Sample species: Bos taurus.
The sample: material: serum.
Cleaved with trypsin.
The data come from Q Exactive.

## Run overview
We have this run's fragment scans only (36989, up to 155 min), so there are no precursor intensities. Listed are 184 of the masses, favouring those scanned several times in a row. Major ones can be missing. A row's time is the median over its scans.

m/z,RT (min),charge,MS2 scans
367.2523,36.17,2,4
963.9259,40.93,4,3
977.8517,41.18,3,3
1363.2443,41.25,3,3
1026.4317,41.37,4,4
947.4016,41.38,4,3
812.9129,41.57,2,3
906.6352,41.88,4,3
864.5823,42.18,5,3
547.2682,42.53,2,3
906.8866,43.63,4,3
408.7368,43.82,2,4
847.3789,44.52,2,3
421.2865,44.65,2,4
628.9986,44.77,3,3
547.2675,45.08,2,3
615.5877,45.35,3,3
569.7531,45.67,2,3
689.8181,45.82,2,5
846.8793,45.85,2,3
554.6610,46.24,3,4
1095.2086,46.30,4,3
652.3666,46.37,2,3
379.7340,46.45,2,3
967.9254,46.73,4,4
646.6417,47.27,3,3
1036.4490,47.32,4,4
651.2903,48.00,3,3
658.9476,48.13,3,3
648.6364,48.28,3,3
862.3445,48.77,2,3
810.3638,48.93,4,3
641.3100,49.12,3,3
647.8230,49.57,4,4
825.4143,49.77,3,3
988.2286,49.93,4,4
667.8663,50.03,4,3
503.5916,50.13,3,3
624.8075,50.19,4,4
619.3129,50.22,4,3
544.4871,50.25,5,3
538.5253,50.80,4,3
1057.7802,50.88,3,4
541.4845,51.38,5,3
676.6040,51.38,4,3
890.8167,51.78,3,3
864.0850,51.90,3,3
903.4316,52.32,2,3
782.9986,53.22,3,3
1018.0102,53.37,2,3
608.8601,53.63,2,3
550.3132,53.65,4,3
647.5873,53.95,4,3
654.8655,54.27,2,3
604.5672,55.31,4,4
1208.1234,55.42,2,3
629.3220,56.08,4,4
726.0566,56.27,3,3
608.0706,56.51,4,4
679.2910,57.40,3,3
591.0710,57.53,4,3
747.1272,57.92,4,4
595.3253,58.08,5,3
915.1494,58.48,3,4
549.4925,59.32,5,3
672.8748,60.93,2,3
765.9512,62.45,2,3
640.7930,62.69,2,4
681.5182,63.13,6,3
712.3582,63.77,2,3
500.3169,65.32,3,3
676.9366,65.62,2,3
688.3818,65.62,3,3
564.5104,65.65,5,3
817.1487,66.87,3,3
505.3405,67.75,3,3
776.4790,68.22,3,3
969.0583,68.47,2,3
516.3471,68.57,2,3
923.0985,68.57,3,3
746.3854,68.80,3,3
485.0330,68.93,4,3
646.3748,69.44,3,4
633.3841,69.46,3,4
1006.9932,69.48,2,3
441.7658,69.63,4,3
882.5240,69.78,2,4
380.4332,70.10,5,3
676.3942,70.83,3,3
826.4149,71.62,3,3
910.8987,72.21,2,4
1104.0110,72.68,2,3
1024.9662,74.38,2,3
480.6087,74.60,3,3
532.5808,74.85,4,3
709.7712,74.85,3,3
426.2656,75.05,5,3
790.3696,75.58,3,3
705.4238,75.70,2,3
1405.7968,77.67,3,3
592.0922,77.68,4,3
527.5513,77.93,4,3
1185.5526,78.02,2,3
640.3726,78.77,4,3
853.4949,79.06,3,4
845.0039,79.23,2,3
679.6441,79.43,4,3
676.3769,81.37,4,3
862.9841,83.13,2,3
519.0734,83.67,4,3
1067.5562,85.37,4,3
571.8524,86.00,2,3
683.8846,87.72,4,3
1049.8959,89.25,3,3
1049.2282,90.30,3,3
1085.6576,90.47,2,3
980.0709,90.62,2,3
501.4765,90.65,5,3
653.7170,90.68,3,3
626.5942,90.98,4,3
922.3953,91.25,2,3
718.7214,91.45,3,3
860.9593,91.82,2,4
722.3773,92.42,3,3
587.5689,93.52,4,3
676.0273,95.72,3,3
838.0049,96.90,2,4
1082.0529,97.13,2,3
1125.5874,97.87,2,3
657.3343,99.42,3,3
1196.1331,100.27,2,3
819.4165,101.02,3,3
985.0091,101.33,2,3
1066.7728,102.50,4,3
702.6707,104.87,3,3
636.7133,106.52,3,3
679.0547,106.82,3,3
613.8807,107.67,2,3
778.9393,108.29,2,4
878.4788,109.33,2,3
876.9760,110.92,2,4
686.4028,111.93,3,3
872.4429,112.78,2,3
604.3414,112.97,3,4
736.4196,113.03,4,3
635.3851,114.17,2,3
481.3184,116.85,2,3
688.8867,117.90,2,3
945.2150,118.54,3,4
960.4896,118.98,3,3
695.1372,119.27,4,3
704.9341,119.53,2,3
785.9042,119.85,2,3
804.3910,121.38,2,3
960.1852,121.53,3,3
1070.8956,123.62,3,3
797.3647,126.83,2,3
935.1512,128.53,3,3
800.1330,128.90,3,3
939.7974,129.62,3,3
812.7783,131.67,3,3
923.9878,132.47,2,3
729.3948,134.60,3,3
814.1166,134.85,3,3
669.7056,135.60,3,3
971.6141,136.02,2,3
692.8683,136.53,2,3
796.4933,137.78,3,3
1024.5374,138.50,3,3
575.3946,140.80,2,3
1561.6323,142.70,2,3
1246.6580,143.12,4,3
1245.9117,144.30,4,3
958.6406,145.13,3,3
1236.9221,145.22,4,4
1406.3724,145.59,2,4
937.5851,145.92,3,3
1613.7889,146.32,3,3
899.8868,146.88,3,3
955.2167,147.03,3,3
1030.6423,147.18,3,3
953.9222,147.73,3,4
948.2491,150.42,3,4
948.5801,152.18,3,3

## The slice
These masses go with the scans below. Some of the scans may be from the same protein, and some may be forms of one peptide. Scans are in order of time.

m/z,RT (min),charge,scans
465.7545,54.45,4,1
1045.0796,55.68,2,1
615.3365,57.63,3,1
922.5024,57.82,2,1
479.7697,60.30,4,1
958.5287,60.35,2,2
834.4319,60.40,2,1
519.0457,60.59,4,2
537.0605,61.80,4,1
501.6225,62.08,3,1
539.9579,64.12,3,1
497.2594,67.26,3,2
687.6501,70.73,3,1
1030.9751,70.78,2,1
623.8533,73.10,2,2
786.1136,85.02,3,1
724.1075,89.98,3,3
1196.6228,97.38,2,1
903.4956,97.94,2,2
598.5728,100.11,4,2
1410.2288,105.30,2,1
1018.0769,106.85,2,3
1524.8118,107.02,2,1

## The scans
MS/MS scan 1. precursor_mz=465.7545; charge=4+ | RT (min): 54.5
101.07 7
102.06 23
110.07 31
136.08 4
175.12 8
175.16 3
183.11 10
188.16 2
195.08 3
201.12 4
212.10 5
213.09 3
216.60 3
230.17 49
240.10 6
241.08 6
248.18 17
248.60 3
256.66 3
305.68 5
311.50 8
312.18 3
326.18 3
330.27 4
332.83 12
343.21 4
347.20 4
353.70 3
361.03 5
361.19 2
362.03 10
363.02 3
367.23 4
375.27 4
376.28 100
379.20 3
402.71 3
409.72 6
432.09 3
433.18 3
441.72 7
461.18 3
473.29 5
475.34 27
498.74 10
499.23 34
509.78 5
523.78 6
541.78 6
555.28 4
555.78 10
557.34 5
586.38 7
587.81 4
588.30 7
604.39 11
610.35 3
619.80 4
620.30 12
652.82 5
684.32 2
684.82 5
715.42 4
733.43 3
Ranked matches: {"QEM[Oxidation]HK[TMT6plex]DLEEVK[TMT6plex]": "low, 55%", "QEMH[Oxidation]K[TMT6plex]DLEEVK[TMT6plex]": "very low, 5%"}
Same sequence; the site is what is uncertain.
Source protein: Apolipoprotein A-I (APOA1, P15497), if the peptide is right
Ion assignments for the first candidate: {"y1": 376.28, "tag ion": 230.17, "b6-NH3^2+": 499.23, "Imm-H": 110.07, "y2": 475.34, "Imm-E": 102.06, "b8-NH3^2+": 620.30, "y3": 604.39, "b7-NH3^2+": 555.78, "b6-H2O^2+": 498.74, "a1": 101.07, "b5-NH3^2+": 441.72, "y3-H2O": 586.38, "b2-NH3": 241.08, "b2-H2O": 240.10, "internal K[TMT6plex]D": 473.29, "b9-NH3^2+": 684.82, "y4-H2O": 715.42, "b8-H2O^2+": 619.80, "b7-H2O^2+": 555.28, "y4": 733.43, "internal HK[TMT6plex]D": 610.35, "b9-H2O^2+": 684.32}

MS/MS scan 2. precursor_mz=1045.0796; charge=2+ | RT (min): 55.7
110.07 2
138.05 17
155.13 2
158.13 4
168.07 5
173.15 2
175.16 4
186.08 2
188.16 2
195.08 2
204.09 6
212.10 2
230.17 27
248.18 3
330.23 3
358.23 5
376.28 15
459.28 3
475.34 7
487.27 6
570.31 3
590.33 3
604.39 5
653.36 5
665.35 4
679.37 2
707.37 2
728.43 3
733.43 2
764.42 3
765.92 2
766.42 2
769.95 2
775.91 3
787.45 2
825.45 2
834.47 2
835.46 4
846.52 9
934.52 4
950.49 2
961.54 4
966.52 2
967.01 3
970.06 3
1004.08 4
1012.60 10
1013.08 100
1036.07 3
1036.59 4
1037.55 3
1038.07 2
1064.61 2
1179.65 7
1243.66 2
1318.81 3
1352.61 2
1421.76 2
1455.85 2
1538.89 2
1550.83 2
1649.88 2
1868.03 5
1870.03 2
Ranked matches: {"[TMT6plex]-QEM[Oxidation]HK[TMT6plex]DLEEVK[TMT6plex]": "high, 99%"}
Source protein: Apolipoprotein A-I (APOA1, P15497)
Ion assignments: {"parent-CH4SO^2+": 1013.08, "tag ion": 230.17, "y1": 376.28, "y5": 846.52, "y2": 475.34, "b6-CH4SO": 1179.65, "b2": 487.27, "b1": 358.23, "y3": 604.39, "y6": 961.54, "parent-H2O^2+": 1036.07, "y8^2+": 728.43, "a2": 459.28, "b3-CH4SO": 570.31, "a1": 330.23, "y7": 1318.81, "b9-CH4SO": 1550.83, "y4": 733.43, "b4-CH4SO": 707.37, "b6": 1243.66, "y8": 1455.85, "Imm-H": 110.07, "y9-CH4SO": 1538.89}

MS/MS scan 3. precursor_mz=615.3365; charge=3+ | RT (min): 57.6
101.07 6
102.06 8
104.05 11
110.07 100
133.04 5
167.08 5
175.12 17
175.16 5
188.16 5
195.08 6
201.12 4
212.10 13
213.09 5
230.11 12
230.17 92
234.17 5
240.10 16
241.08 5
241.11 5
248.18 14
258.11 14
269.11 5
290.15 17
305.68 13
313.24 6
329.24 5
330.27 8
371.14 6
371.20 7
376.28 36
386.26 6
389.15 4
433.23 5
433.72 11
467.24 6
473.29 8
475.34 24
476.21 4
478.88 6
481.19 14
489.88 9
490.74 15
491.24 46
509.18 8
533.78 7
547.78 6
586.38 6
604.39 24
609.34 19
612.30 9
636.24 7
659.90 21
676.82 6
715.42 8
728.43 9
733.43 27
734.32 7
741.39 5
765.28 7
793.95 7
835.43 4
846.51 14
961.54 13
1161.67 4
Relative to scan 2, this peptide measures about 245.16 Da lighter. Shared peaks include scan 2's y1, y2, y3, y4, y5, y6 and y8^2+.
Ranked matches: {"QEMHK[TMT6plex]DLEEVK[TMT6plex]": "high, 99%"}
Source protein: Apolipoprotein A-I (APOA1, P15497)
Ion assignments: {"Imm-H": 110.07, "tag ion": 230.17, "b6-NH3^2+": 491.24, "y1": 376.28, "y4": 733.43, "y2": 475.34, "y3": 604.39, "y7^2+": 659.90, "parent-H2O^3+": 609.34, "b2-H2O": 240.10, "b6-H2O^2+": 490.74, "y5": 846.51, "b2": 258.11, "y6": 961.54, "a2": 230.11, "Imm-M": 104.05, "b5-NH3^2+": 433.72, "y8^2+": 728.43, "b8-NH3^2+": 612.30, "internal K[TMT6plex]D": 473.29, "Imm-E": 102.06, "b4-NH3": 509.18, "y4-H2O": 715.42, "y9^2+": 793.95, "a1": 101.07, "y3-H2O": 586.38, "b9-NH3^2+": 676.82, "b3-H2O": 371.14, "b7-NH3^2+": 547.78, "b2-NH3": 241.08, "b5-H2O^2+": 433.23, "internal MH": 269.11, "internal MH-CO": 241.11, "internal MHK[TMT6plex]D": 741.39, "b3": 389.15}

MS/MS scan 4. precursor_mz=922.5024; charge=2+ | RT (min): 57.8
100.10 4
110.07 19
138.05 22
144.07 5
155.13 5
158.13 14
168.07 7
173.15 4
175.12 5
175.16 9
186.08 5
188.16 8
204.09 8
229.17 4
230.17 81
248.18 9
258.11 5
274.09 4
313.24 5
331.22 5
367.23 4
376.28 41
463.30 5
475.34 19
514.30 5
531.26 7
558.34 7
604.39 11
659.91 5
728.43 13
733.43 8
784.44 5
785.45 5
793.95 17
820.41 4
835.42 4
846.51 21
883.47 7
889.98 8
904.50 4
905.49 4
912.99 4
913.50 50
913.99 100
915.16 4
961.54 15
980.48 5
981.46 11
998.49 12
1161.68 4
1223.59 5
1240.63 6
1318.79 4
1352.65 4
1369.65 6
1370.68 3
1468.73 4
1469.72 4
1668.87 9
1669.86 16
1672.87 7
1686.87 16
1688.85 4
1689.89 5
The same neutral mass as scan 3, at another charge and at about the same time. Shared peaks include scan 3's y2, y3, y4, y5, y6, y7^2+, y8^2+ and y9^2+.
Ranked matches: {"QEMHK[TMT6plex]DLEEVK[TMT6plex]": "high, 99%"}
Source protein: Apolipoprotein A-I (APOA1, P15497)
Ion assignments: {"parent-NH3^2+": 913.99, "tag ion": 230.17, "parent-H2O^2+": 913.50, "y1": 376.28, "y5": 846.51, "Imm-H": 110.07, "y2": 475.34, "y9^2+": 793.95, "y6": 961.54, "y8^2+": 728.43, "b6": 998.49, "y3": 604.39, "b6-NH3": 981.46, "y4": 733.43, "b5": 883.47, "b8": 1240.63, "b9": 1369.65, "y9-NH3^2+": 785.45, "b2": 258.11, "y7^2+": 659.91, "b6-H2O": 980.48, "b8-NH3": 1223.59, "b10": 1468.73, "y7": 1318.79, "b9-NH3": 1352.65}

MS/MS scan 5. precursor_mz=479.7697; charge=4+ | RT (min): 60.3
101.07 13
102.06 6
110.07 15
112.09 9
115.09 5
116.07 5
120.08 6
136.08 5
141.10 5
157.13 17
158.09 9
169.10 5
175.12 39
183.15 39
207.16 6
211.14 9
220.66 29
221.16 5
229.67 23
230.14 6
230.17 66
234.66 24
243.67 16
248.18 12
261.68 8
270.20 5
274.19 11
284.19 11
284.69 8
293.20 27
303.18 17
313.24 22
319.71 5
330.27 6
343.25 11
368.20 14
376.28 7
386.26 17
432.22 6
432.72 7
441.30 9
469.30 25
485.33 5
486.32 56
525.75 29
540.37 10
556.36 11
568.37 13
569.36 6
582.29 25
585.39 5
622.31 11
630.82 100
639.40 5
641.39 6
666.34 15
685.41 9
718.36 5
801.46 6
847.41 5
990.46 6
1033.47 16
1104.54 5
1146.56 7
Ranked matches: {"QK[TMT6plex]VAPLGEEFREGAR": "high, 99%"}
Source protein: Apolipoprotein A-I (APOA1, P15497)
Ion assignments: {"y11^2+": 630.82, "tag ion": 230.17, "b2": 486.32, "y1": 175.12, "internal PL-CO": 183.15, "y9^2+": 525.75, "b3^2+": 293.20, "y10^2+": 582.29, "b2-NH3": 469.30, "b2-H2O^2+": 234.66, "y3": 303.18, "b2^2+": 243.67, "y9-NH3": 1033.47, "y12^2+": 666.34, "y6^2+": 368.20, "a1": 101.07, "b3-NH3": 568.37, "b3-H2O^2+": 284.19, "y11-NH3^2+": 622.31, "y1-NH3": 158.09, "internal PL": 211.14, "Imm-R-NH3": 112.09, "b3-NH3^2+": 284.69, "y10-NH3": 1146.56, "y7^2+": 432.72, "Imm-F": 120.08, "Imm-E": 102.06, "y4": 432.22, "internal AP": 169.10, "b4-NH3": 639.40, "y7-NH3": 847.41, "internal AP-CO": 141.10, "b3": 585.39, "b4-H2O^2+": 319.71, "y6-NH3": 718.36}

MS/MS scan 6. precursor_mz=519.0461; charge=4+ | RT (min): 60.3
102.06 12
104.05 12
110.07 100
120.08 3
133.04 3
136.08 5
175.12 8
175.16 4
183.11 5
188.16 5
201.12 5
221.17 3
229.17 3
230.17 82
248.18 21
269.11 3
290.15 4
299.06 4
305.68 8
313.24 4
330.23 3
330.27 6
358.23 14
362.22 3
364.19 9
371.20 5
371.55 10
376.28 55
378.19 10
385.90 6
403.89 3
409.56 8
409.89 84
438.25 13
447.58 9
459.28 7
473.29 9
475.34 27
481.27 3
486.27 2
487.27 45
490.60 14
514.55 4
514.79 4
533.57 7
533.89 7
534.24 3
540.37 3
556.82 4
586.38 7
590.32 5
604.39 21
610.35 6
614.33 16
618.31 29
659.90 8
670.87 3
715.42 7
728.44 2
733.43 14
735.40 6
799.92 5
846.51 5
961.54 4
Compared with scan 4, this peptide measures about 229.17 Da heavier. The peaks in common include that scan's y1, y2, y3, y4, y5, y6, y7^2+ and y8^2+. Shifted by that mass: that scan's b2 to 487.27.
Ranked matches: {"[TMT6plex]-QEMHK[TMT6plex]DLEEVK[TMT6plex]": "high, 99%"}
Source protein: Apolipoprotein A-I (APOA1, P15497)
Ion assignments: {"Imm-H": 110.07, "b6^3+": 409.89, "tag ion": 230.17, "y1": 376.28, "b2": 487.27, "b3": 618.31, "y2": 475.34, "y3": 604.39, "b6^2+": 614.33, "y4": 733.43, "b1": 358.23, "b8^3+": 490.60, "Imm-E": 102.06, "Imm-M": 104.05, "b4^2+": 378.19, "b5^3+": 371.55, "internal K[TMT6plex]D": 473.29, "b7^3+": 447.58, "y7^2+": 659.90, "a2": 459.28, "y4-H2O": 715.42, "y3-H2O": 586.38, "internal HK[TMT6plex]D": 610.35, "b8^2+": 735.40, "a3": 590.32, "y5": 846.51, "b9^2+": 799.92, "parent-NH3^4+": 514.79, "parent-H2O^4+": 514.55, "y6": 961.54, "b5^2+": 556.82, "b7^2+": 670.87, "a1": 330.23, "internal MH": 269.11, "y8^2+": 728.44}

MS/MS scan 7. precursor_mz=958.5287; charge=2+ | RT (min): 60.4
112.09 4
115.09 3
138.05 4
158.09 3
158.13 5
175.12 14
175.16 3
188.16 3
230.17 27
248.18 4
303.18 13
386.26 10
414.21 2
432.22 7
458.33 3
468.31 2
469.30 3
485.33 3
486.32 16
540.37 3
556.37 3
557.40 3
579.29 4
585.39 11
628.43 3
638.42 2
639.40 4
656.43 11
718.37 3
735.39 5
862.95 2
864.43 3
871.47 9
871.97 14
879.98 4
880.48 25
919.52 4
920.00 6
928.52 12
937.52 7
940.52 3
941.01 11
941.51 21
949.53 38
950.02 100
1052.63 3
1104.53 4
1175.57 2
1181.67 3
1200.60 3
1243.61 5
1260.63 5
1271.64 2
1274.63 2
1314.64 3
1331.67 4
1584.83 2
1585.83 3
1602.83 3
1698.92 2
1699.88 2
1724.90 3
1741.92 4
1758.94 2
Same neutral mass as scan 5, in a different charge state and at about the same time. Recurring here: scan 5's b2, b3, y1, y3 and y4.
Ranked matches: {"QK[TMT6plex]VAPLGEEFREGAR": "high, 99%"}
Source protein: Apolipoprotein A-I (APOA1, P15497)
Ion assignments: {"parent-NH3^2+": 950.02, "parent-H2O^2+": 949.53, "tag ion": 230.17, "b2": 486.32, "y1": 175.12, "b14^2+ isotope": 871.97, "y3": 303.18, "b4": 656.43, "b3": 585.39, "b14^2+": 871.47, "y4": 432.22, "y6": 735.39, "y11-NH3": 1243.61, "y11": 1260.63, "b4-NH3": 639.40, "Imm-R-NH3": 112.09, "y12": 1331.67, "b8": 1052.63, "a3": 557.40, "b2-NH3": 469.30, "b9": 1181.67, "y6-NH3": 718.37, "y1-NH3": 158.09, "a2": 458.33, "y7": 864.43, "y12-NH3": 1314.64, "a4": 628.43, "y4-H2O": 414.21, "b4-H2O": 638.42, "b2-H2O": 468.31}

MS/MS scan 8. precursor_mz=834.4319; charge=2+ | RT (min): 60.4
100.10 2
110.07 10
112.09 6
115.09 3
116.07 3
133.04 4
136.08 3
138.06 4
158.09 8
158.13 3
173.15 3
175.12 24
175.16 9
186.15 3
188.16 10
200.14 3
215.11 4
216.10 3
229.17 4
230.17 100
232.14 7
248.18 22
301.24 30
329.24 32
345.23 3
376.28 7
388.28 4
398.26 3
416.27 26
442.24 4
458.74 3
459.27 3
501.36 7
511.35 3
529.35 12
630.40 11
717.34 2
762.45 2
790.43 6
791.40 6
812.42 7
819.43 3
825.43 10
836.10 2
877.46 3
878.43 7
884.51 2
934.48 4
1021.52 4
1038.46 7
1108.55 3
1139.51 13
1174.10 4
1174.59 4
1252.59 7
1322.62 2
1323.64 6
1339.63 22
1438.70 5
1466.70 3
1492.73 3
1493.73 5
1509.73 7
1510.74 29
Ranked matches: {"[TMT6plex]-VSITC[Carbamidomethyl]SGSSTNIGR": "medium, 75%"}
Ion assignments: {"tag ion": 230.17, "b1": 329.24, "a1": 301.24, "b2": 416.27, "y1": 175.12, "y13": 1339.63, "y11": 1139.51, "b3": 529.35, "b4": 630.40, "parent-H2O^2+": 825.43, "y1-NH3": 158.09, "a3": 501.36, "y10": 1038.46, "y12": 1252.59, "y9": 878.43, "y2": 232.14, "b11": 1323.64, "y8": 791.40, "b5": 790.43, "Imm-R-NH3": 112.09, "b13": 1493.73, "b8": 1021.52, "y2-NH3": 215.11, "Imm-C(cam)": 133.04, "y4-NH3": 442.24, "b7": 934.48, "a2": 388.28, "b3-H2O": 511.35, "y4": 459.27, "y3": 345.23, "b6": 877.46, "b9": 1108.55, "b2-H2O": 398.26, "internal TN": 216.10}

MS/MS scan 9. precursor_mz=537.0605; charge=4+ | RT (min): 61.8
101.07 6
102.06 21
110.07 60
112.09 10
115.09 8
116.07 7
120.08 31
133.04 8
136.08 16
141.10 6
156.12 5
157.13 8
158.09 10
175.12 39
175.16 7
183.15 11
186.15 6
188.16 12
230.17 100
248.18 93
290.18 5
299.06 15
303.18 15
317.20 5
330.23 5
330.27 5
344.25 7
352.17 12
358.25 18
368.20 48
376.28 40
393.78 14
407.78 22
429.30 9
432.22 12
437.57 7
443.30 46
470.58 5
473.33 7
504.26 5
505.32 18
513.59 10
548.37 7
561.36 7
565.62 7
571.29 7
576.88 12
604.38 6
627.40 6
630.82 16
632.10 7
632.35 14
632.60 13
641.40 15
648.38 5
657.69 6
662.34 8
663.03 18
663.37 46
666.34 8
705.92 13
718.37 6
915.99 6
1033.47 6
Relative to scan 5, the neutral mass is about 229.16 Da heavier. Shared peaks include that scan's y1, y3, y4, y6^2+, y11^2+ and y12^2+. Shifted by that mass, divided by the ion's charge: scan 5's b2^2+ to 358.25, b3^2+ to 407.78.
Ranked matches: {"[TMT6plex]-QK[TMT6plex]VAPLGEEFREGAR": "high, 99%"}
Source protein: Apolipoprotein A-I (APOA1, P15497)
Ion assignments: {"tag ion": 230.17, "y6^2+": 368.20, "b4^2+": 443.30, "y1": 175.12, "Imm-F": 120.08, "b3^2+": 407.78, "Imm-E": 102.06, "b2^2+": 358.25, "y11^2+": 630.82, "y3": 303.18, "b8^2+": 641.40, "b9^2+": 705.92, "y4": 432.22, "b7^2+": 576.88, "Imm-R-NH3": 112.09, "y1-NH3": 158.09, "y12^2+": 666.34, "b6^2+": 548.37, "y5-NH3": 571.29, "y9-NH3": 1033.47, "y6-NH3": 718.37, "Imm-Q": 101.07, "a1": 330.23}

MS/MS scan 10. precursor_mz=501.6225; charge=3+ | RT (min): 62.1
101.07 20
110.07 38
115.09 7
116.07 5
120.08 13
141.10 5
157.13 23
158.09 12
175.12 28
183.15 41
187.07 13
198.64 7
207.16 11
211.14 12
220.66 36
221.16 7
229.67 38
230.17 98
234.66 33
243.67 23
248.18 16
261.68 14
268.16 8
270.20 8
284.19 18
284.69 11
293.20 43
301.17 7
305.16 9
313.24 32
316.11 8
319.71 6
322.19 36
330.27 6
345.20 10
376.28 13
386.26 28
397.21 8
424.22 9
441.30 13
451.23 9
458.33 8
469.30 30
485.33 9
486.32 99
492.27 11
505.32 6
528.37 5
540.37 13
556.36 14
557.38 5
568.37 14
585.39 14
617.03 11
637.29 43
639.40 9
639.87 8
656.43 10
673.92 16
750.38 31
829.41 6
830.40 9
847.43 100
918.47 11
Compared with scan 7, the neutral mass is about 413.20 Da lighter. Recurring here: that scan's b2, b3, b4 and y1. Moved by the same mass: scan 7's y6 to 322.19 (y2 here), y7 to 451.23 (y3 here), y11 to 847.43 (y7 here), y12 to 918.47 (y8 here).
Ranked matches: {"QK[TMT6plex]VAPLGEEFR": "high, 99%"}
Source protein: Apolipoprotein A-I (APOA1, P15497)
Ion assignments: {"y7": 847.43, "b2": 486.32, "tag ion": 230.17, "y5": 637.29, "b3^2+": 293.20, "internal PL-CO": 183.15, "y2": 322.19, "b2-H2O^2+": 234.66, "y6": 750.38, "b2-NH3": 469.30, "y1": 175.12, "b2^2+": 243.67, "a1": 101.07, "b3-H2O^2+": 284.19, "b3-NH3": 568.37, "b3": 585.39, "Imm-F": 120.08, "internal GE": 187.07, "y1-NH3": 158.09, "internal PL": 211.14, "b3-NH3^2+": 284.69, "y8": 918.47, "b4": 656.43, "y7-NH3": 830.40, "y7^2+": 424.22, "y2-NH3": 305.16, "y3": 451.23, "b4-NH3": 639.40, "internal PLGE": 397.21, "internal VAP": 268.16, "a2": 458.33, "internal GEE": 316.11, "y7-H2O": 829.41, "b4-H2O^2+": 319.71, "internal K[TMT6plex]VA": 528.37}

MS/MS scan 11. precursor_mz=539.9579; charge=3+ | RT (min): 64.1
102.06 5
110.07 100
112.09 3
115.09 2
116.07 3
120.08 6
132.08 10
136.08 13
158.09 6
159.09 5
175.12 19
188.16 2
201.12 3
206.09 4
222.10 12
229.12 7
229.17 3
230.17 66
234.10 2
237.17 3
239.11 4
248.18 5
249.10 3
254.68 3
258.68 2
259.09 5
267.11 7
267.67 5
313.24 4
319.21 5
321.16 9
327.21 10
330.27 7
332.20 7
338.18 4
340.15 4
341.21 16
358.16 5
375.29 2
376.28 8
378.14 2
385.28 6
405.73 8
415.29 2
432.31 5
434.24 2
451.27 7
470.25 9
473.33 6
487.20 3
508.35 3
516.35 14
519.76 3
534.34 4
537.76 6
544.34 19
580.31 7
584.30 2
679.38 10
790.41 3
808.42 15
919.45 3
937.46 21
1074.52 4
Ranked matches: {"K[TMT6plex]WHEEVEIYR": "low, 60%", "[TMT6plex]-KWHEEVEIYR": "very low, 35%"}
Same sequence; the site is what is uncertain.
Source protein: Apolipoprotein A-I (APOA1, P15497)
Ion assignments for the first candidate: {"Imm-H": 110.07, "tag ion": 230.17, "y7": 937.46, "y1": 175.12, "b2": 544.34, "b3^2+": 341.21, "y6": 808.42, "a2": 516.35, "Imm-Y": 136.08, "y5": 679.38, "y2-NH3": 321.16, "b5^2+": 470.25, "b4^2+": 405.73, "b3-H2O^2+": 332.20, "internal HE": 267.11, "y3": 451.27, "internal EV": 229.12, "y4": 580.31, "a1": 330.27, "y8^2+": 537.76, "y1-NH3": 158.09, "internal EEV": 358.16, "Imm-E": 102.06, "Imm-W": 159.09, "internal EE": 259.09, "internal HE-CO": 239.11, "y8": 1074.52, "y2": 338.18, "internal EEV-H2O": 340.15, "internal EV-CO": 201.12, "y7-H2O": 919.45, "internal HE-H2O": 249.10, "internal EEVE": 487.20, "y6-H2O": 790.41, "Imm-R-NH3": 112.09, "b7^2+": 584.30, "y3-NH3": 434.24}

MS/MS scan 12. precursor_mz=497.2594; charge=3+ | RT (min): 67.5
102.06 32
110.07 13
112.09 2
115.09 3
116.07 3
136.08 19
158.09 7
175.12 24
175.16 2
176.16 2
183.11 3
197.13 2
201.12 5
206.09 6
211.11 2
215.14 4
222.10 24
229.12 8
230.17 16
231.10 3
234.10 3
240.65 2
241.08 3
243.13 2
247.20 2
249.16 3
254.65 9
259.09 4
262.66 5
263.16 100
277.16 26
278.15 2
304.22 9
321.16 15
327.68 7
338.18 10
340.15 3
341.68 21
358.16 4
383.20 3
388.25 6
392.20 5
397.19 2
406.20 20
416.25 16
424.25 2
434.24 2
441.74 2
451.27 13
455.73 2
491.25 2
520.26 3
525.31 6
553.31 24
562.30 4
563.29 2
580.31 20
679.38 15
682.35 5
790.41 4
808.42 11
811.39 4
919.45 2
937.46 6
Ranked matches: {"[TMT6plex]-WHEEVEIYR": "high, 99%"}
Source protein: Apolipoprotein A-I (APOA1, P15497)
Ion assignments: {"Imm-E": 102.06, "b2^2+": 277.16, "y1": 175.12, "b2": 553.31, "b3^2+": 341.68, "b4^2+": 406.20, "y4": 580.31, "Imm-Y": 136.08, "tag ion": 230.17, "b1": 416.25, "y5": 679.38, "y2-NH3": 321.16, "y3": 451.27, "Imm-H": 110.07, "y6": 808.42, "y2": 338.18, "internal EV": 229.12, "y1-NH3": 158.09, "y7": 937.46, "a2": 525.31, "a1": 388.25, "internal EV-CO": 201.12, "b3": 682.35, "internal EE": 259.09, "internal EI-CO": 215.14, "b4": 811.39, "y6-H2O": 790.41, "internal EEV": 358.16, "y4-H2O": 562.30, "internal EEV-H2O": 340.15, "internal EE-H2O": 241.08, "internal EE-CO": 231.10, "b6^2+": 520.26, "Imm-R-NH3": 112.09, "y3-NH3": 434.24, "internal EV-H2O": 211.11, "y7-H2O": 919.45, "b5^2+": 455.73, "b4-H2O^2+": 397.19, "internal EI": 243.13, "parent-H2O^3+": 491.25}

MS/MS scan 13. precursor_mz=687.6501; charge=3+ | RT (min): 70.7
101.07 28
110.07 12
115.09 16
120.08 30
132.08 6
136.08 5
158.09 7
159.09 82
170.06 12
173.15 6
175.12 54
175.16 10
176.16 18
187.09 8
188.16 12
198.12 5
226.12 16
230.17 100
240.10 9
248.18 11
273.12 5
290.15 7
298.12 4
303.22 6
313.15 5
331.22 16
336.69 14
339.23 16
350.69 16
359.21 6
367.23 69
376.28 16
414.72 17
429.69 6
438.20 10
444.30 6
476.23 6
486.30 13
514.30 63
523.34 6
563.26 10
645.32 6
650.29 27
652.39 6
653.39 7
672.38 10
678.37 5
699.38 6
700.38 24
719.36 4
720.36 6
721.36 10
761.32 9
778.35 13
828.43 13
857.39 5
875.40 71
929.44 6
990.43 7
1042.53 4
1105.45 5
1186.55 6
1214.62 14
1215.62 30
Ranked matches: {"[TMT6plex]-HFWQQDDPQSSWDR": "high, 99%"}
Source protein: Apolipoprotein A-I (APOA1, P15497)
Ion assignments: {"tag ion": 230.17, "Imm-W": 159.09, "y7": 875.40, "b1": 367.23, "b2": 514.30, "y1": 175.12, "Imm-F": 120.08, "Imm-Q": 101.07, "y5": 650.29, "b3": 700.38, "b4^2+": 414.72, "internal PQ": 226.12, "b3^2+": 350.69, "a1": 339.23, "a2": 486.30, "y6": 778.35, "b4": 828.43, "Imm-H": 110.07, "a3": 672.38, "y4": 563.26, "y7^2+": 438.20, "y6-NH3": 761.32, "y8": 990.43, "y2": 290.15, "y1-NH3": 158.09, "y3": 476.23, "y7-NH3^2+": 429.69, "b7": 1186.55, "y7-H2O": 857.39, "y9": 1105.45, "internal PQS": 313.15, "y2-NH3": 273.12, "internal PQ-CO": 198.12}

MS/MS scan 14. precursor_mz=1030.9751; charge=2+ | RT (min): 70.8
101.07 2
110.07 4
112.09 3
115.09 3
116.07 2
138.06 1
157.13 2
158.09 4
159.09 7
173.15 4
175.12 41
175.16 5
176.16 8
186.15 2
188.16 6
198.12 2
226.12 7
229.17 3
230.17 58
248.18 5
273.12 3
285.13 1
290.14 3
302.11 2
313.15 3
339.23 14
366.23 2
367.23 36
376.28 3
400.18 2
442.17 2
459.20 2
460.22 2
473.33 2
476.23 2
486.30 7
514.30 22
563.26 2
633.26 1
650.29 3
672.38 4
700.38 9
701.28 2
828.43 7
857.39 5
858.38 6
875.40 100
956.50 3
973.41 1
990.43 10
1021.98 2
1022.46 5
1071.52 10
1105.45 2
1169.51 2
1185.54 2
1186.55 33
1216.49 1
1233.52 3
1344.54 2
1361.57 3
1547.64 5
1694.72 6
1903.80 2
Same neutral mass as scan 13, at another charge and at about the same time. Recurring here: scan 13's y1, y2, y3, y4, y5, y7, y8 and y9.
Ranked matches: {"[TMT6plex]-HFWQQDDPQSSWDR": "high, 99%"}
Source protein: Apolipoprotein A-I (APOA1, P15497)
Ion assignments: {"y7": 875.40, "tag ion": 230.17, "y1": 175.12, "b1": 367.23, "b7": 1186.55, "b2": 514.30, "a1": 339.23, "b6": 1071.52, "y8": 990.43, "b3": 700.38, "Imm-W": 159.09, "b4": 828.43, "a2": 486.30, "internal PQ": 226.12, "y7-NH3": 858.38, "y13": 1694.72, "parent-NH3^2+": 1022.46, "y12": 1547.64, "y7-H2O": 857.39, "Imm-H": 110.07, "a3": 672.38, "y1-NH3": 158.09, "b5": 956.50, "y2-NH3": 273.12, "y5": 650.29, "internal PQS": 313.15, "y2": 290.14, "y11": 1361.57, "Imm-R-NH3": 112.09, "y10": 1233.52, "y4": 563.26, "Imm-Q": 101.07, "y3": 476.23, "y9": 1105.45, "internal PQSS": 400.18, "internal PQ-CO": 198.12, "internal WD": 302.11, "y11-NH3": 1344.54, "y3-NH3": 459.20, "parent-H2O^2+": 1021.98, "b7-NH3": 1169.51, "y8-NH3": 973.41, "y10-NH3": 1216.49, "y5-NH3": 633.26}

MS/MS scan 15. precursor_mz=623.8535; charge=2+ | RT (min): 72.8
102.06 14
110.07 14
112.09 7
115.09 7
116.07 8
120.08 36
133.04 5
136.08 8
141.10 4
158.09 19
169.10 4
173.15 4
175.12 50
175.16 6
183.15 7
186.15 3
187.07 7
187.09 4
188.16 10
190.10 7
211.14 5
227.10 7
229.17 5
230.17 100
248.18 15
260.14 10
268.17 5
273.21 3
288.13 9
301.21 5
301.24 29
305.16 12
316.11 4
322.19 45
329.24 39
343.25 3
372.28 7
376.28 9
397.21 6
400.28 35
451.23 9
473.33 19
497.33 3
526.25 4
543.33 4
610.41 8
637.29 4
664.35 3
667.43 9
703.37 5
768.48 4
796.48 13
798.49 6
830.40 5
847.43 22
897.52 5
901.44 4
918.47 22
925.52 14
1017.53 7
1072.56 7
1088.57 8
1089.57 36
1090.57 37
Relative to scan 10, this peptide measures about 256.15 Da lighter. Recurring here: that scan's y1, y2, y3, y5, y7 and y8. Shifted by that mass: that scan's b3 to 329.24 (b1 here), b4 to 400.28 (b2 here).
Ranked matches: {"[TMT6plex]-VAPLGEEFR": "high, 99%"}
Source protein: Apolipoprotein A-I (APOA1, P15497)
Ion assignments: {"tag ion": 230.17, "y1": 175.12, "y2": 322.19, "b1": 329.24, "Imm-F": 120.08, "b2": 400.28, "a1": 301.24, "y8": 918.47, "y7": 847.43, "y1-NH3": 158.09, "Imm-E": 102.06, "b7": 925.52, "b6": 796.48, "y2-NH3": 305.16, "b5": 667.43, "y3": 451.23, "b4": 610.41, "internal PL-CO": 183.15, "Imm-R-NH3": 112.09, "internal GE": 187.07, "a2": 372.28, "internal PLGE": 397.21, "internal PL": 211.14, "y7-NH3": 830.40, "internal PLG": 268.17, "a7": 897.52, "internal PLGEE": 526.25, "internal AP": 169.10, "internal GEE": 316.11, "y5": 637.29, "internal AP-CO": 141.10, "a6": 768.48, "y8-NH3": 901.44, "b3": 497.33}

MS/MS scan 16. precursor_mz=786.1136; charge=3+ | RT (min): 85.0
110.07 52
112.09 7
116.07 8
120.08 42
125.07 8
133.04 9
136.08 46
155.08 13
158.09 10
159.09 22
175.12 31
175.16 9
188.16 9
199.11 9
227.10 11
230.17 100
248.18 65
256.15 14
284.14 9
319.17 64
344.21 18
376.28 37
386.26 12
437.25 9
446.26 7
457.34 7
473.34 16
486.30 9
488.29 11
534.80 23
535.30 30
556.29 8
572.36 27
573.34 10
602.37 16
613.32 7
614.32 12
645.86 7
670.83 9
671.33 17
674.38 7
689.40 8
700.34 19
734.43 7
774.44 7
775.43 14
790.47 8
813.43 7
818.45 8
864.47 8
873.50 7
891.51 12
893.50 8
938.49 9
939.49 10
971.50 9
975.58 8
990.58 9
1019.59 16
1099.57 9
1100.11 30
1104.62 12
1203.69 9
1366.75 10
Ranked matches: {"VK[TMT6plex]DFATVYVEAIK[TMT6plex]DSGR": "high, 99%"}
Source protein: Apolipoprotein A-I (APOA1, P15497)
Ion assignments: {"tag ion": 230.17, "y3": 319.17, "Imm-Y": 136.08, "Imm-F": 120.08, "y1": 175.12, "b3": 572.36, "b14^2+": 1019.59, "y12-NH3^2+": 775.43, "y8": 1104.62, "b6": 891.51, "y7^2+": 488.29, "y10": 1366.75, "y1-NH3": 158.09, "b7": 990.58, "b6-H2O^2+": 437.25, "y9": 1203.69, "y7": 975.58, "b5": 790.47, "b2": 457.34, "b6-H2O": 873.50, "b6^2+": 446.26, "Imm-R-NH3": 112.09, "y5-NH3": 774.44}

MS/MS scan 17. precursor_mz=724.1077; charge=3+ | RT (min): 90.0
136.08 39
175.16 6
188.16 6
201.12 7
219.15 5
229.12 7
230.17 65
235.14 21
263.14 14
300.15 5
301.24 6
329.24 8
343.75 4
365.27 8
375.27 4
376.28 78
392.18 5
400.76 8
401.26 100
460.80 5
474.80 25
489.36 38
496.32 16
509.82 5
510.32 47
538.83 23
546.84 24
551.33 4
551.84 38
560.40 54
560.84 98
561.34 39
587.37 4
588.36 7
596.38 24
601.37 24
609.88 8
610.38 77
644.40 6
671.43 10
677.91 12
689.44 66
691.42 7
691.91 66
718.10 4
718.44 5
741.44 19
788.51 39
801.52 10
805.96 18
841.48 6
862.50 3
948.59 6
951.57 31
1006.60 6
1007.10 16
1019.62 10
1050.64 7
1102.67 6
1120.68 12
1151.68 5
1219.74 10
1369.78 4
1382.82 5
Ranked matches: {"[TMT6plex]-VK[TMT6plex]DFATVYVEAIK[TMT6plex]": "high, 99%"}
Source protein: Apolipoprotein A-I (APOA1, P15497)
Ion assignments: {"b3^2+": 401.26, "b6^2+": 560.84, "y1": 376.28, "b7^2+": 610.38, "y4": 689.44, "b8^2+": 691.91, "tag ion": 230.17, "y3": 560.40, "b5^2+": 510.32, "y5": 788.51, "Imm-Y": 136.08, "b6-H2O^2+": 551.84, "y2": 489.36, "y6": 951.57, "b4^2+": 474.80, "b7-H2O^2+": 601.37, "internal VY-CO": 235.14, "b9^2+": 741.44, "b10^2+": 805.96, "internal VY": 263.14, "b6": 1120.68, "b3": 801.52, "y4-H2O": 671.43, "b5": 1019.62, "b7": 1219.74, "b1": 329.24, "internal VE": 229.12, "y7": 1050.64, "internal TV": 201.12, "b11^2+": 841.48, "b4": 948.59, "b6-H2O": 1102.67, "a1": 301.24, "internal YVE": 392.18, "y8": 1151.68, "internal VEA": 300.15, "b2^2+": 343.75, "parent-H2O^3+": 718.10, "y10": 1369.78}

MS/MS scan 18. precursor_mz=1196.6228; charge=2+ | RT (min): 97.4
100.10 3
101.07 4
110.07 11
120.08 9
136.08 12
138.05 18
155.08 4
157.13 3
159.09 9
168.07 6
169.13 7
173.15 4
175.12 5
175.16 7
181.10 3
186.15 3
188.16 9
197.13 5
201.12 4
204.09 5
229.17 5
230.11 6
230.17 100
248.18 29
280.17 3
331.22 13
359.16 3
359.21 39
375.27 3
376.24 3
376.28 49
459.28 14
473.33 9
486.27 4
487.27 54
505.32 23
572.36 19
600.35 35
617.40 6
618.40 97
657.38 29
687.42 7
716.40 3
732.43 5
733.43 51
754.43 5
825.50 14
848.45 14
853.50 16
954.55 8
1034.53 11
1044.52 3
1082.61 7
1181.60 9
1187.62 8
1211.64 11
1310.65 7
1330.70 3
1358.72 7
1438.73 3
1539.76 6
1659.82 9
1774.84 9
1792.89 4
Ranked matches: {"[TMT6plex]-EQLGPVTQEFWDN[Deamidated]LEK[TMT6plex]": "high, 99%"}
Source protein: Apolipoprotein A-I (APOA1, P15497)
Ion assignments: {"tag ion": 230.17, "y3": 618.40, "b2": 487.27, "y4": 733.43, "y1": 376.28, "b1": 359.21, "b3": 600.35, "b4": 657.38, "y2": 505.32, "a3": 572.36, "b6": 853.50, "y5": 848.45, "a6": 825.50, "a2": 459.28, "a1": 331.22, "b9": 1211.64, "y6": 1034.53, "y7": 1181.60, "b12": 1659.82, "Imm-W": 159.09, "Imm-F": 120.08, "b13": 1774.84, "b7": 954.55, "parent-H2O^2+": 1187.62, "b8": 1082.61, "internal PV-CO": 169.13, "y8": 1310.65, "b10": 1358.72, "y10": 1539.76, "internal TQ": 230.11, "internal PV": 197.13, "b5": 754.43, "internal GP": 155.08, "y13": 1792.89, "internal VT": 201.12, "Imm-Q": 101.07, "y4-NH3": 716.40, "internal TQE": 359.16}

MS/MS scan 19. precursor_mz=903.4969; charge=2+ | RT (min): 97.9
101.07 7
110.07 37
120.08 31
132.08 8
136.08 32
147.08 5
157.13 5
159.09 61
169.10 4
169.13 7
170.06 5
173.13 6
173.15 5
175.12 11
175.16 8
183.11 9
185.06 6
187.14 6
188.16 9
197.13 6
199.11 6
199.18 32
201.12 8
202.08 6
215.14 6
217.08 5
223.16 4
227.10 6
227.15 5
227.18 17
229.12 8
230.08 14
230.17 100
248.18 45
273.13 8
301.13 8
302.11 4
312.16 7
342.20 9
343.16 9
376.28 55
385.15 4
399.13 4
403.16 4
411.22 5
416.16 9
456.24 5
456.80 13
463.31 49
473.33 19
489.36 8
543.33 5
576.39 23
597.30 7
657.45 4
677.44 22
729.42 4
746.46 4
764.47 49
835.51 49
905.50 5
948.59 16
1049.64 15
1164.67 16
Ranked matches: {"LLDNWDTLASTLSK[TMT6plex]": "high, 99%"}
Source protein: Apolipoprotein A-I (APOA1, P15497)
Ion assignments: {"tag ion": 230.17, "Imm-W": 159.09, "y1": 376.28, "y2": 463.31, "y5": 764.47, "y6": 835.51, "a2": 199.18, "y3": 576.39, "y4": 677.44, "b2": 227.18, "y7": 948.59, "y9": 1164.67, "y8": 1049.64, "internal DN": 230.08, "internal LDN": 343.16, "internal DNW": 416.16, "b3": 342.20, "internal LS-H2O": 183.11, "internal LS": 201.12, "internal NW-CO": 273.13, "internal NW": 301.13, "internal LD": 229.12, "internal TL": 215.14, "internal LS-CO": 173.13, "internal TL-H2O": 197.13, "internal DN-CO": 202.08, "internal TL-CO": 187.14, "internal DT": 217.08, "b4": 456.24, "y5-H2O": 746.46, "internal WDT": 403.16, "internal WDT-H2O": 385.15}

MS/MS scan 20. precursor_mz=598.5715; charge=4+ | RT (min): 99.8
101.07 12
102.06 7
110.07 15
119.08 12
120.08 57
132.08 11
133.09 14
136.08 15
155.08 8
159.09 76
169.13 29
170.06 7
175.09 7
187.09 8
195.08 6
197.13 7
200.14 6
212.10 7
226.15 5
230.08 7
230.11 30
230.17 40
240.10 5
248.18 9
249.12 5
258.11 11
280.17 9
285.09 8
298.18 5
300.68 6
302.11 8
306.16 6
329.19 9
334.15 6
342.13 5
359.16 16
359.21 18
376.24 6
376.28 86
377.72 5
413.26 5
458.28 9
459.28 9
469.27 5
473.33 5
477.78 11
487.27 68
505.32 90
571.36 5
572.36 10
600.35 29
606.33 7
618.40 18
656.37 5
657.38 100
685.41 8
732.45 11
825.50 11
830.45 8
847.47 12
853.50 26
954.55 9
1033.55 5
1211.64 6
Relative to scan 18, this peptide measures about 0.97 Da lighter. Recurring here: scan 18's b3, b4, b6, b7, b9, y1, y2 and y3. Moved by the same mass: scan 18's y4 to 732.45, y5 to 847.47, y6 to 1033.55.
Ranked matches: {"[TMT6plex]-EQLGPVTQEFWDNLEK[TMT6plex]": "high, 99%"}
Source protein: Apolipoprotein A-I (APOA1, P15497)
Ion assignments: {"b4": 657.38, "y2": 505.32, "y1": 376.28, "Imm-W": 159.09, "b2": 487.27, "Imm-F": 120.08, "tag ion": 230.17, "internal TQ": 230.11, "b3": 600.35, "internal PV-CO": 169.13, "b6": 853.50, "b1": 359.21, "y3": 618.40, "internal TQE": 359.16, "y5": 847.47, "Imm-Q": 101.07, "y4": 732.45, "a6": 825.50, "internal QE": 258.11, "a3": 572.36, "a2": 459.28, "b7": 954.55, "internal PVT-H2O": 280.17, "y5-NH3": 830.45, "internal WD": 302.11, "internal GP": 155.08, "internal TQ-H2O": 212.10, "internal DN": 230.08, "Imm-E": 102.06, "internal PV": 197.13, "internal FW-CO": 306.16, "b9": 1211.64, "internal FW": 334.15, "internal PVT": 298.18, "y6": 1033.55, "internal QE-H2O": 240.10}

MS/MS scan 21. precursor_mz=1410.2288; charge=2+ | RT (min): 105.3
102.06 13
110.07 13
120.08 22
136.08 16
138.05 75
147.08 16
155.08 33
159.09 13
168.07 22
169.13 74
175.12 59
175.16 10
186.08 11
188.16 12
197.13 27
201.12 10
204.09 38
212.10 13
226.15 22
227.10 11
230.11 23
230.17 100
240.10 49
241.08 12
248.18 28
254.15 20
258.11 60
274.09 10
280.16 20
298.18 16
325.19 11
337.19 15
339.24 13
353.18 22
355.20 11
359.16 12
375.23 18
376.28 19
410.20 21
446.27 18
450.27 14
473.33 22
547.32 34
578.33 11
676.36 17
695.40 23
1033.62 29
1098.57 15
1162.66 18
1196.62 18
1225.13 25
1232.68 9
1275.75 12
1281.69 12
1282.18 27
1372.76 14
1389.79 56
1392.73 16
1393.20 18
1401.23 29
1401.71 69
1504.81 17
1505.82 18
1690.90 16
Ranked matches: {"EQLGPVTQEFWDNLEK[TMT6plex]ETASLR": "high, 99%"}
Source protein: Apolipoprotein A-I (APOA1, P15497)
Ion assignments: {"tag ion": 230.17, "internal PV-CO": 169.13, "parent-NH3^2+": 1401.71, "b2": 258.11, "y1": 175.12, "y10": 1389.79, "b2-H2O": 240.10, "y5": 547.32, "internal GP": 155.08, "parent-H2O^2+": 1401.23, "y7": 1033.62, "internal PV": 197.13, "y19^2+": 1225.13, "a2": 230.11, "b3-H2O": 353.18, "Imm-F": 120.08, "b4-H2O": 410.20, "internal PVT-H2O": 280.16, "internal GPV": 254.15, "y4": 446.27, "y18^2+": 1196.62, "y8": 1162.66, "y11 isotope": 1505.82, "y3": 375.23, "y11": 1504.81, "y6": 676.36, "y12": 1690.90, "internal PVT": 298.18, "y16^2+": 1098.57, "y10-NH3": 1372.76, "a1": 102.06, "Imm-W": 159.09, "b2-NH3": 241.08, "y9": 1275.75, "internal TQE": 359.16, "internal GPVT": 355.20, "internal VT": 201.12}

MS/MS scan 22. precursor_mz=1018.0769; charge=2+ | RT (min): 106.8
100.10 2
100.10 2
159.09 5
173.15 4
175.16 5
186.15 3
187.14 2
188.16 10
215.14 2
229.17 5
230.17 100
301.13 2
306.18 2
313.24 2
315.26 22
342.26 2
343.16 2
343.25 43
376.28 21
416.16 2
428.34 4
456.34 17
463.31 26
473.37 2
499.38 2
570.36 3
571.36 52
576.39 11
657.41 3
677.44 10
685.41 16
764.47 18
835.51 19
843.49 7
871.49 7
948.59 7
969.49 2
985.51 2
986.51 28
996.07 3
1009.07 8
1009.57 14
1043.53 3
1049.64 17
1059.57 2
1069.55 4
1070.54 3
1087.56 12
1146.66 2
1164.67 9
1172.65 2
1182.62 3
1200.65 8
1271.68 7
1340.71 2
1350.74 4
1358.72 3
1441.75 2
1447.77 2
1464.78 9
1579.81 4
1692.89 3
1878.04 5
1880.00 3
Against scan 19, this peptide measures about 229.16 Da heavier. Recurring here: that scan's y2, y3, y4, y5, y6, y7, y8 and y9. Shifted by that mass: that scan's b2 to 456.34, b3 to 571.36, b4 to 685.41.
Ranked matches: {"[TMT6plex]-LLDNWDTLASTLSK[TMT6plex]": "high, 99%"}
Source protein: Apolipoprotein A-I (APOA1, P15497)
Ion assignments: {"tag ion": 230.17, "b3": 571.36, "b1": 343.25, "b6": 986.51, "y2": 463.31, "a1": 315.26, "y1": 376.28, "y6": 835.51, "y5": 764.47, "b2": 456.34, "y8": 1049.64, "b4": 685.41, "parent-NH3^2+": 1009.57, "b7": 1087.56, "y3": 576.39, "y4": 677.44, "y9": 1164.67, "y11": 1464.78, "parent-H2O^2+": 1009.07, "b8": 1200.65, "y7": 948.59, "b9": 1271.68, "a5": 843.49, "b5": 871.49, "Imm-W": 159.09, "y10": 1350.74, "y12": 1579.81, "a2": 428.34, "b7-H2O": 1069.55, "b10": 1358.72, "y13": 1692.89, "a4": 657.41, "b7-NH3": 1070.54, "a8": 1172.65, "b11-H2O": 1441.75, "a7": 1059.57, "internal NW": 301.13, "internal LDN": 343.16, "b6-NH3": 969.49, "y11-NH3": 1447.77, "b10-H2O": 1340.71, "internal TL-CO": 187.14, "internal DNW": 416.16, "internal TL": 215.14, "y9-H2O": 1146.66}

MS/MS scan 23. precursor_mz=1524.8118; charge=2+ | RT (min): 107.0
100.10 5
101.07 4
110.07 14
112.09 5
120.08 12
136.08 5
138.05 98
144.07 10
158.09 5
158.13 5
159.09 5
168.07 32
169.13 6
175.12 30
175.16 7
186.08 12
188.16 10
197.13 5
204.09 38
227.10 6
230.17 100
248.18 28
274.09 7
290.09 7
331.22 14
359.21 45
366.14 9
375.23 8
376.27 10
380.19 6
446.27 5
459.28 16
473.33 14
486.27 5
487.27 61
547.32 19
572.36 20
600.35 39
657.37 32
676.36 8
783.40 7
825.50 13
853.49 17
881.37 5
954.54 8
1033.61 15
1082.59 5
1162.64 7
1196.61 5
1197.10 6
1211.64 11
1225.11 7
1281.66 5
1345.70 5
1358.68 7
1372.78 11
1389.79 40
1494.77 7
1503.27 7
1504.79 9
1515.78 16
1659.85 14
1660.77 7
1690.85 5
Against scan 21, this peptide measures about 229.17 Da heavier. The peaks in common include scan 21's y4, y5, y6, y7, y10, y11, y18^2+ and y19^2+. Shifted by that mass: that scan's b2 to 487.27.
Ranked matches: {"[TMT6plex]-EQLGPVTQEFWDNLEK[TMT6plex]ETASLR": "high, 99%"}
Source protein: Apolipoprotein A-I (APOA1, P15497)
Ion assignments: {"tag ion": 230.17, "b2": 487.27, "b1": 359.21, "y10": 1389.79, "b3": 600.35, "b4": 657.37, "y1": 175.12, "a3": 572.36, "y5": 547.32, "b6": 853.49, "a2": 459.28, "parent-H2O^2+": 1515.78, "y7": 1033.61, "a1": 331.22, "a6": 825.50, "Imm-F": 120.08, "y10-NH3": 1372.78, "b9": 1211.64, "y11": 1504.79, "b7": 954.54, "y3": 375.23, "y6": 676.36, "y19^2+": 1225.11, "internal PV-CO": 169.13, "y20^2+": 1281.66, "Imm-R-NH3": 112.09, "b8": 1082.59, "y21^2+": 1345.70, "y18^2+": 1196.61, "internal PV": 197.13, "y4": 446.27, "Imm-W": 159.09, "y1-NH3": 158.09, "Imm-Q": 101.07}

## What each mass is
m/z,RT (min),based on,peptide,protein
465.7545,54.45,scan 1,QEM[Oxidation]HK[TMT6plex]DLEEVK[TMT6plex] (uncertain),"APOA1, if the peptide is right"
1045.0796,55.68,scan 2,[TMT6plex]-QEM[Oxidation]HK[TMT6plex]DLEEVK[TMT6plex],APOA1
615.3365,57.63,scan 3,QEMHK[TMT6plex]DLEEVK[TMT6plex],APOA1
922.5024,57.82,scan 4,QEMHK[TMT6plex]DLEEVK[TMT6plex],APOA1
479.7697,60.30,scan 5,QK[TMT6plex]VAPLGEEFREGAR,APOA1
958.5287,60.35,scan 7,QK[TMT6plex]VAPLGEEFREGAR,APOA1
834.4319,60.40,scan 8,[TMT6plex]-VSITC[Carbamidomethyl]SGSSTNIGR (uncertain),-
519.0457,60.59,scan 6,[TMT6plex]-QEMHK[TMT6plex]DLEEVK[TMT6plex],APOA1
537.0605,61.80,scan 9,[TMT6plex]-QK[TMT6plex]VAPLGEEFREGAR,APOA1
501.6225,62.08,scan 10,QK[TMT6plex]VAPLGEEFR,APOA1
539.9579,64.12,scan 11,K[TMT6plex]WHEEVEIYR (site uncertain),APOA1
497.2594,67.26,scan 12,[TMT6plex]-WHEEVEIYR,APOA1
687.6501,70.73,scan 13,[TMT6plex]-HFWQQDDPQSSWDR,APOA1
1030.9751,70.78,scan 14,[TMT6plex]-HFWQQDDPQSSWDR,APOA1
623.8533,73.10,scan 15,[TMT6plex]-VAPLGEEFR,APOA1
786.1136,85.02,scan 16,VK[TMT6plex]DFATVYVEAIK[TMT6plex]DSGR,APOA1
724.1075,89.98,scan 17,[TMT6plex]-VK[TMT6plex]DFATVYVEAIK[TMT6plex],APOA1
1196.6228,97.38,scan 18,[TMT6plex]-EQLGPVTQEFWDN[Deamidated]LEK[TMT6plex],APOA1
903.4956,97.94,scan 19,LLDNWDTLASTLSK[TMT6plex],APOA1
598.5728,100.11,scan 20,[TMT6plex]-EQLGPVTQEFWDNLEK[TMT6plex],APOA1
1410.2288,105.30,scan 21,EQLGPVTQEFWDNLEK[TMT6plex]ETASLR,APOA1
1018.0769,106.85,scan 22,[TMT6plex]-LLDNWDTLASTLSK[TMT6plex],APOA1
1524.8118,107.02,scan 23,[TMT6plex]-EQLGPVTQEFWDNLEK[TMT6plex]ETASLR,APOA1

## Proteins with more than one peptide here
- Scans 2, 3, 4, 5, 6, 7, 9, 10, 11, 12, 13, 14, 15, 16, 17, 18, 19, 20, 21, 22 and 23: 12 peptides of Apolipoprotein A-I (APOA1, P15497). These scans cover residues 20-50, 69-82, 85-117 and 130-154 of its 265 residues. Scan 1 may belong here too.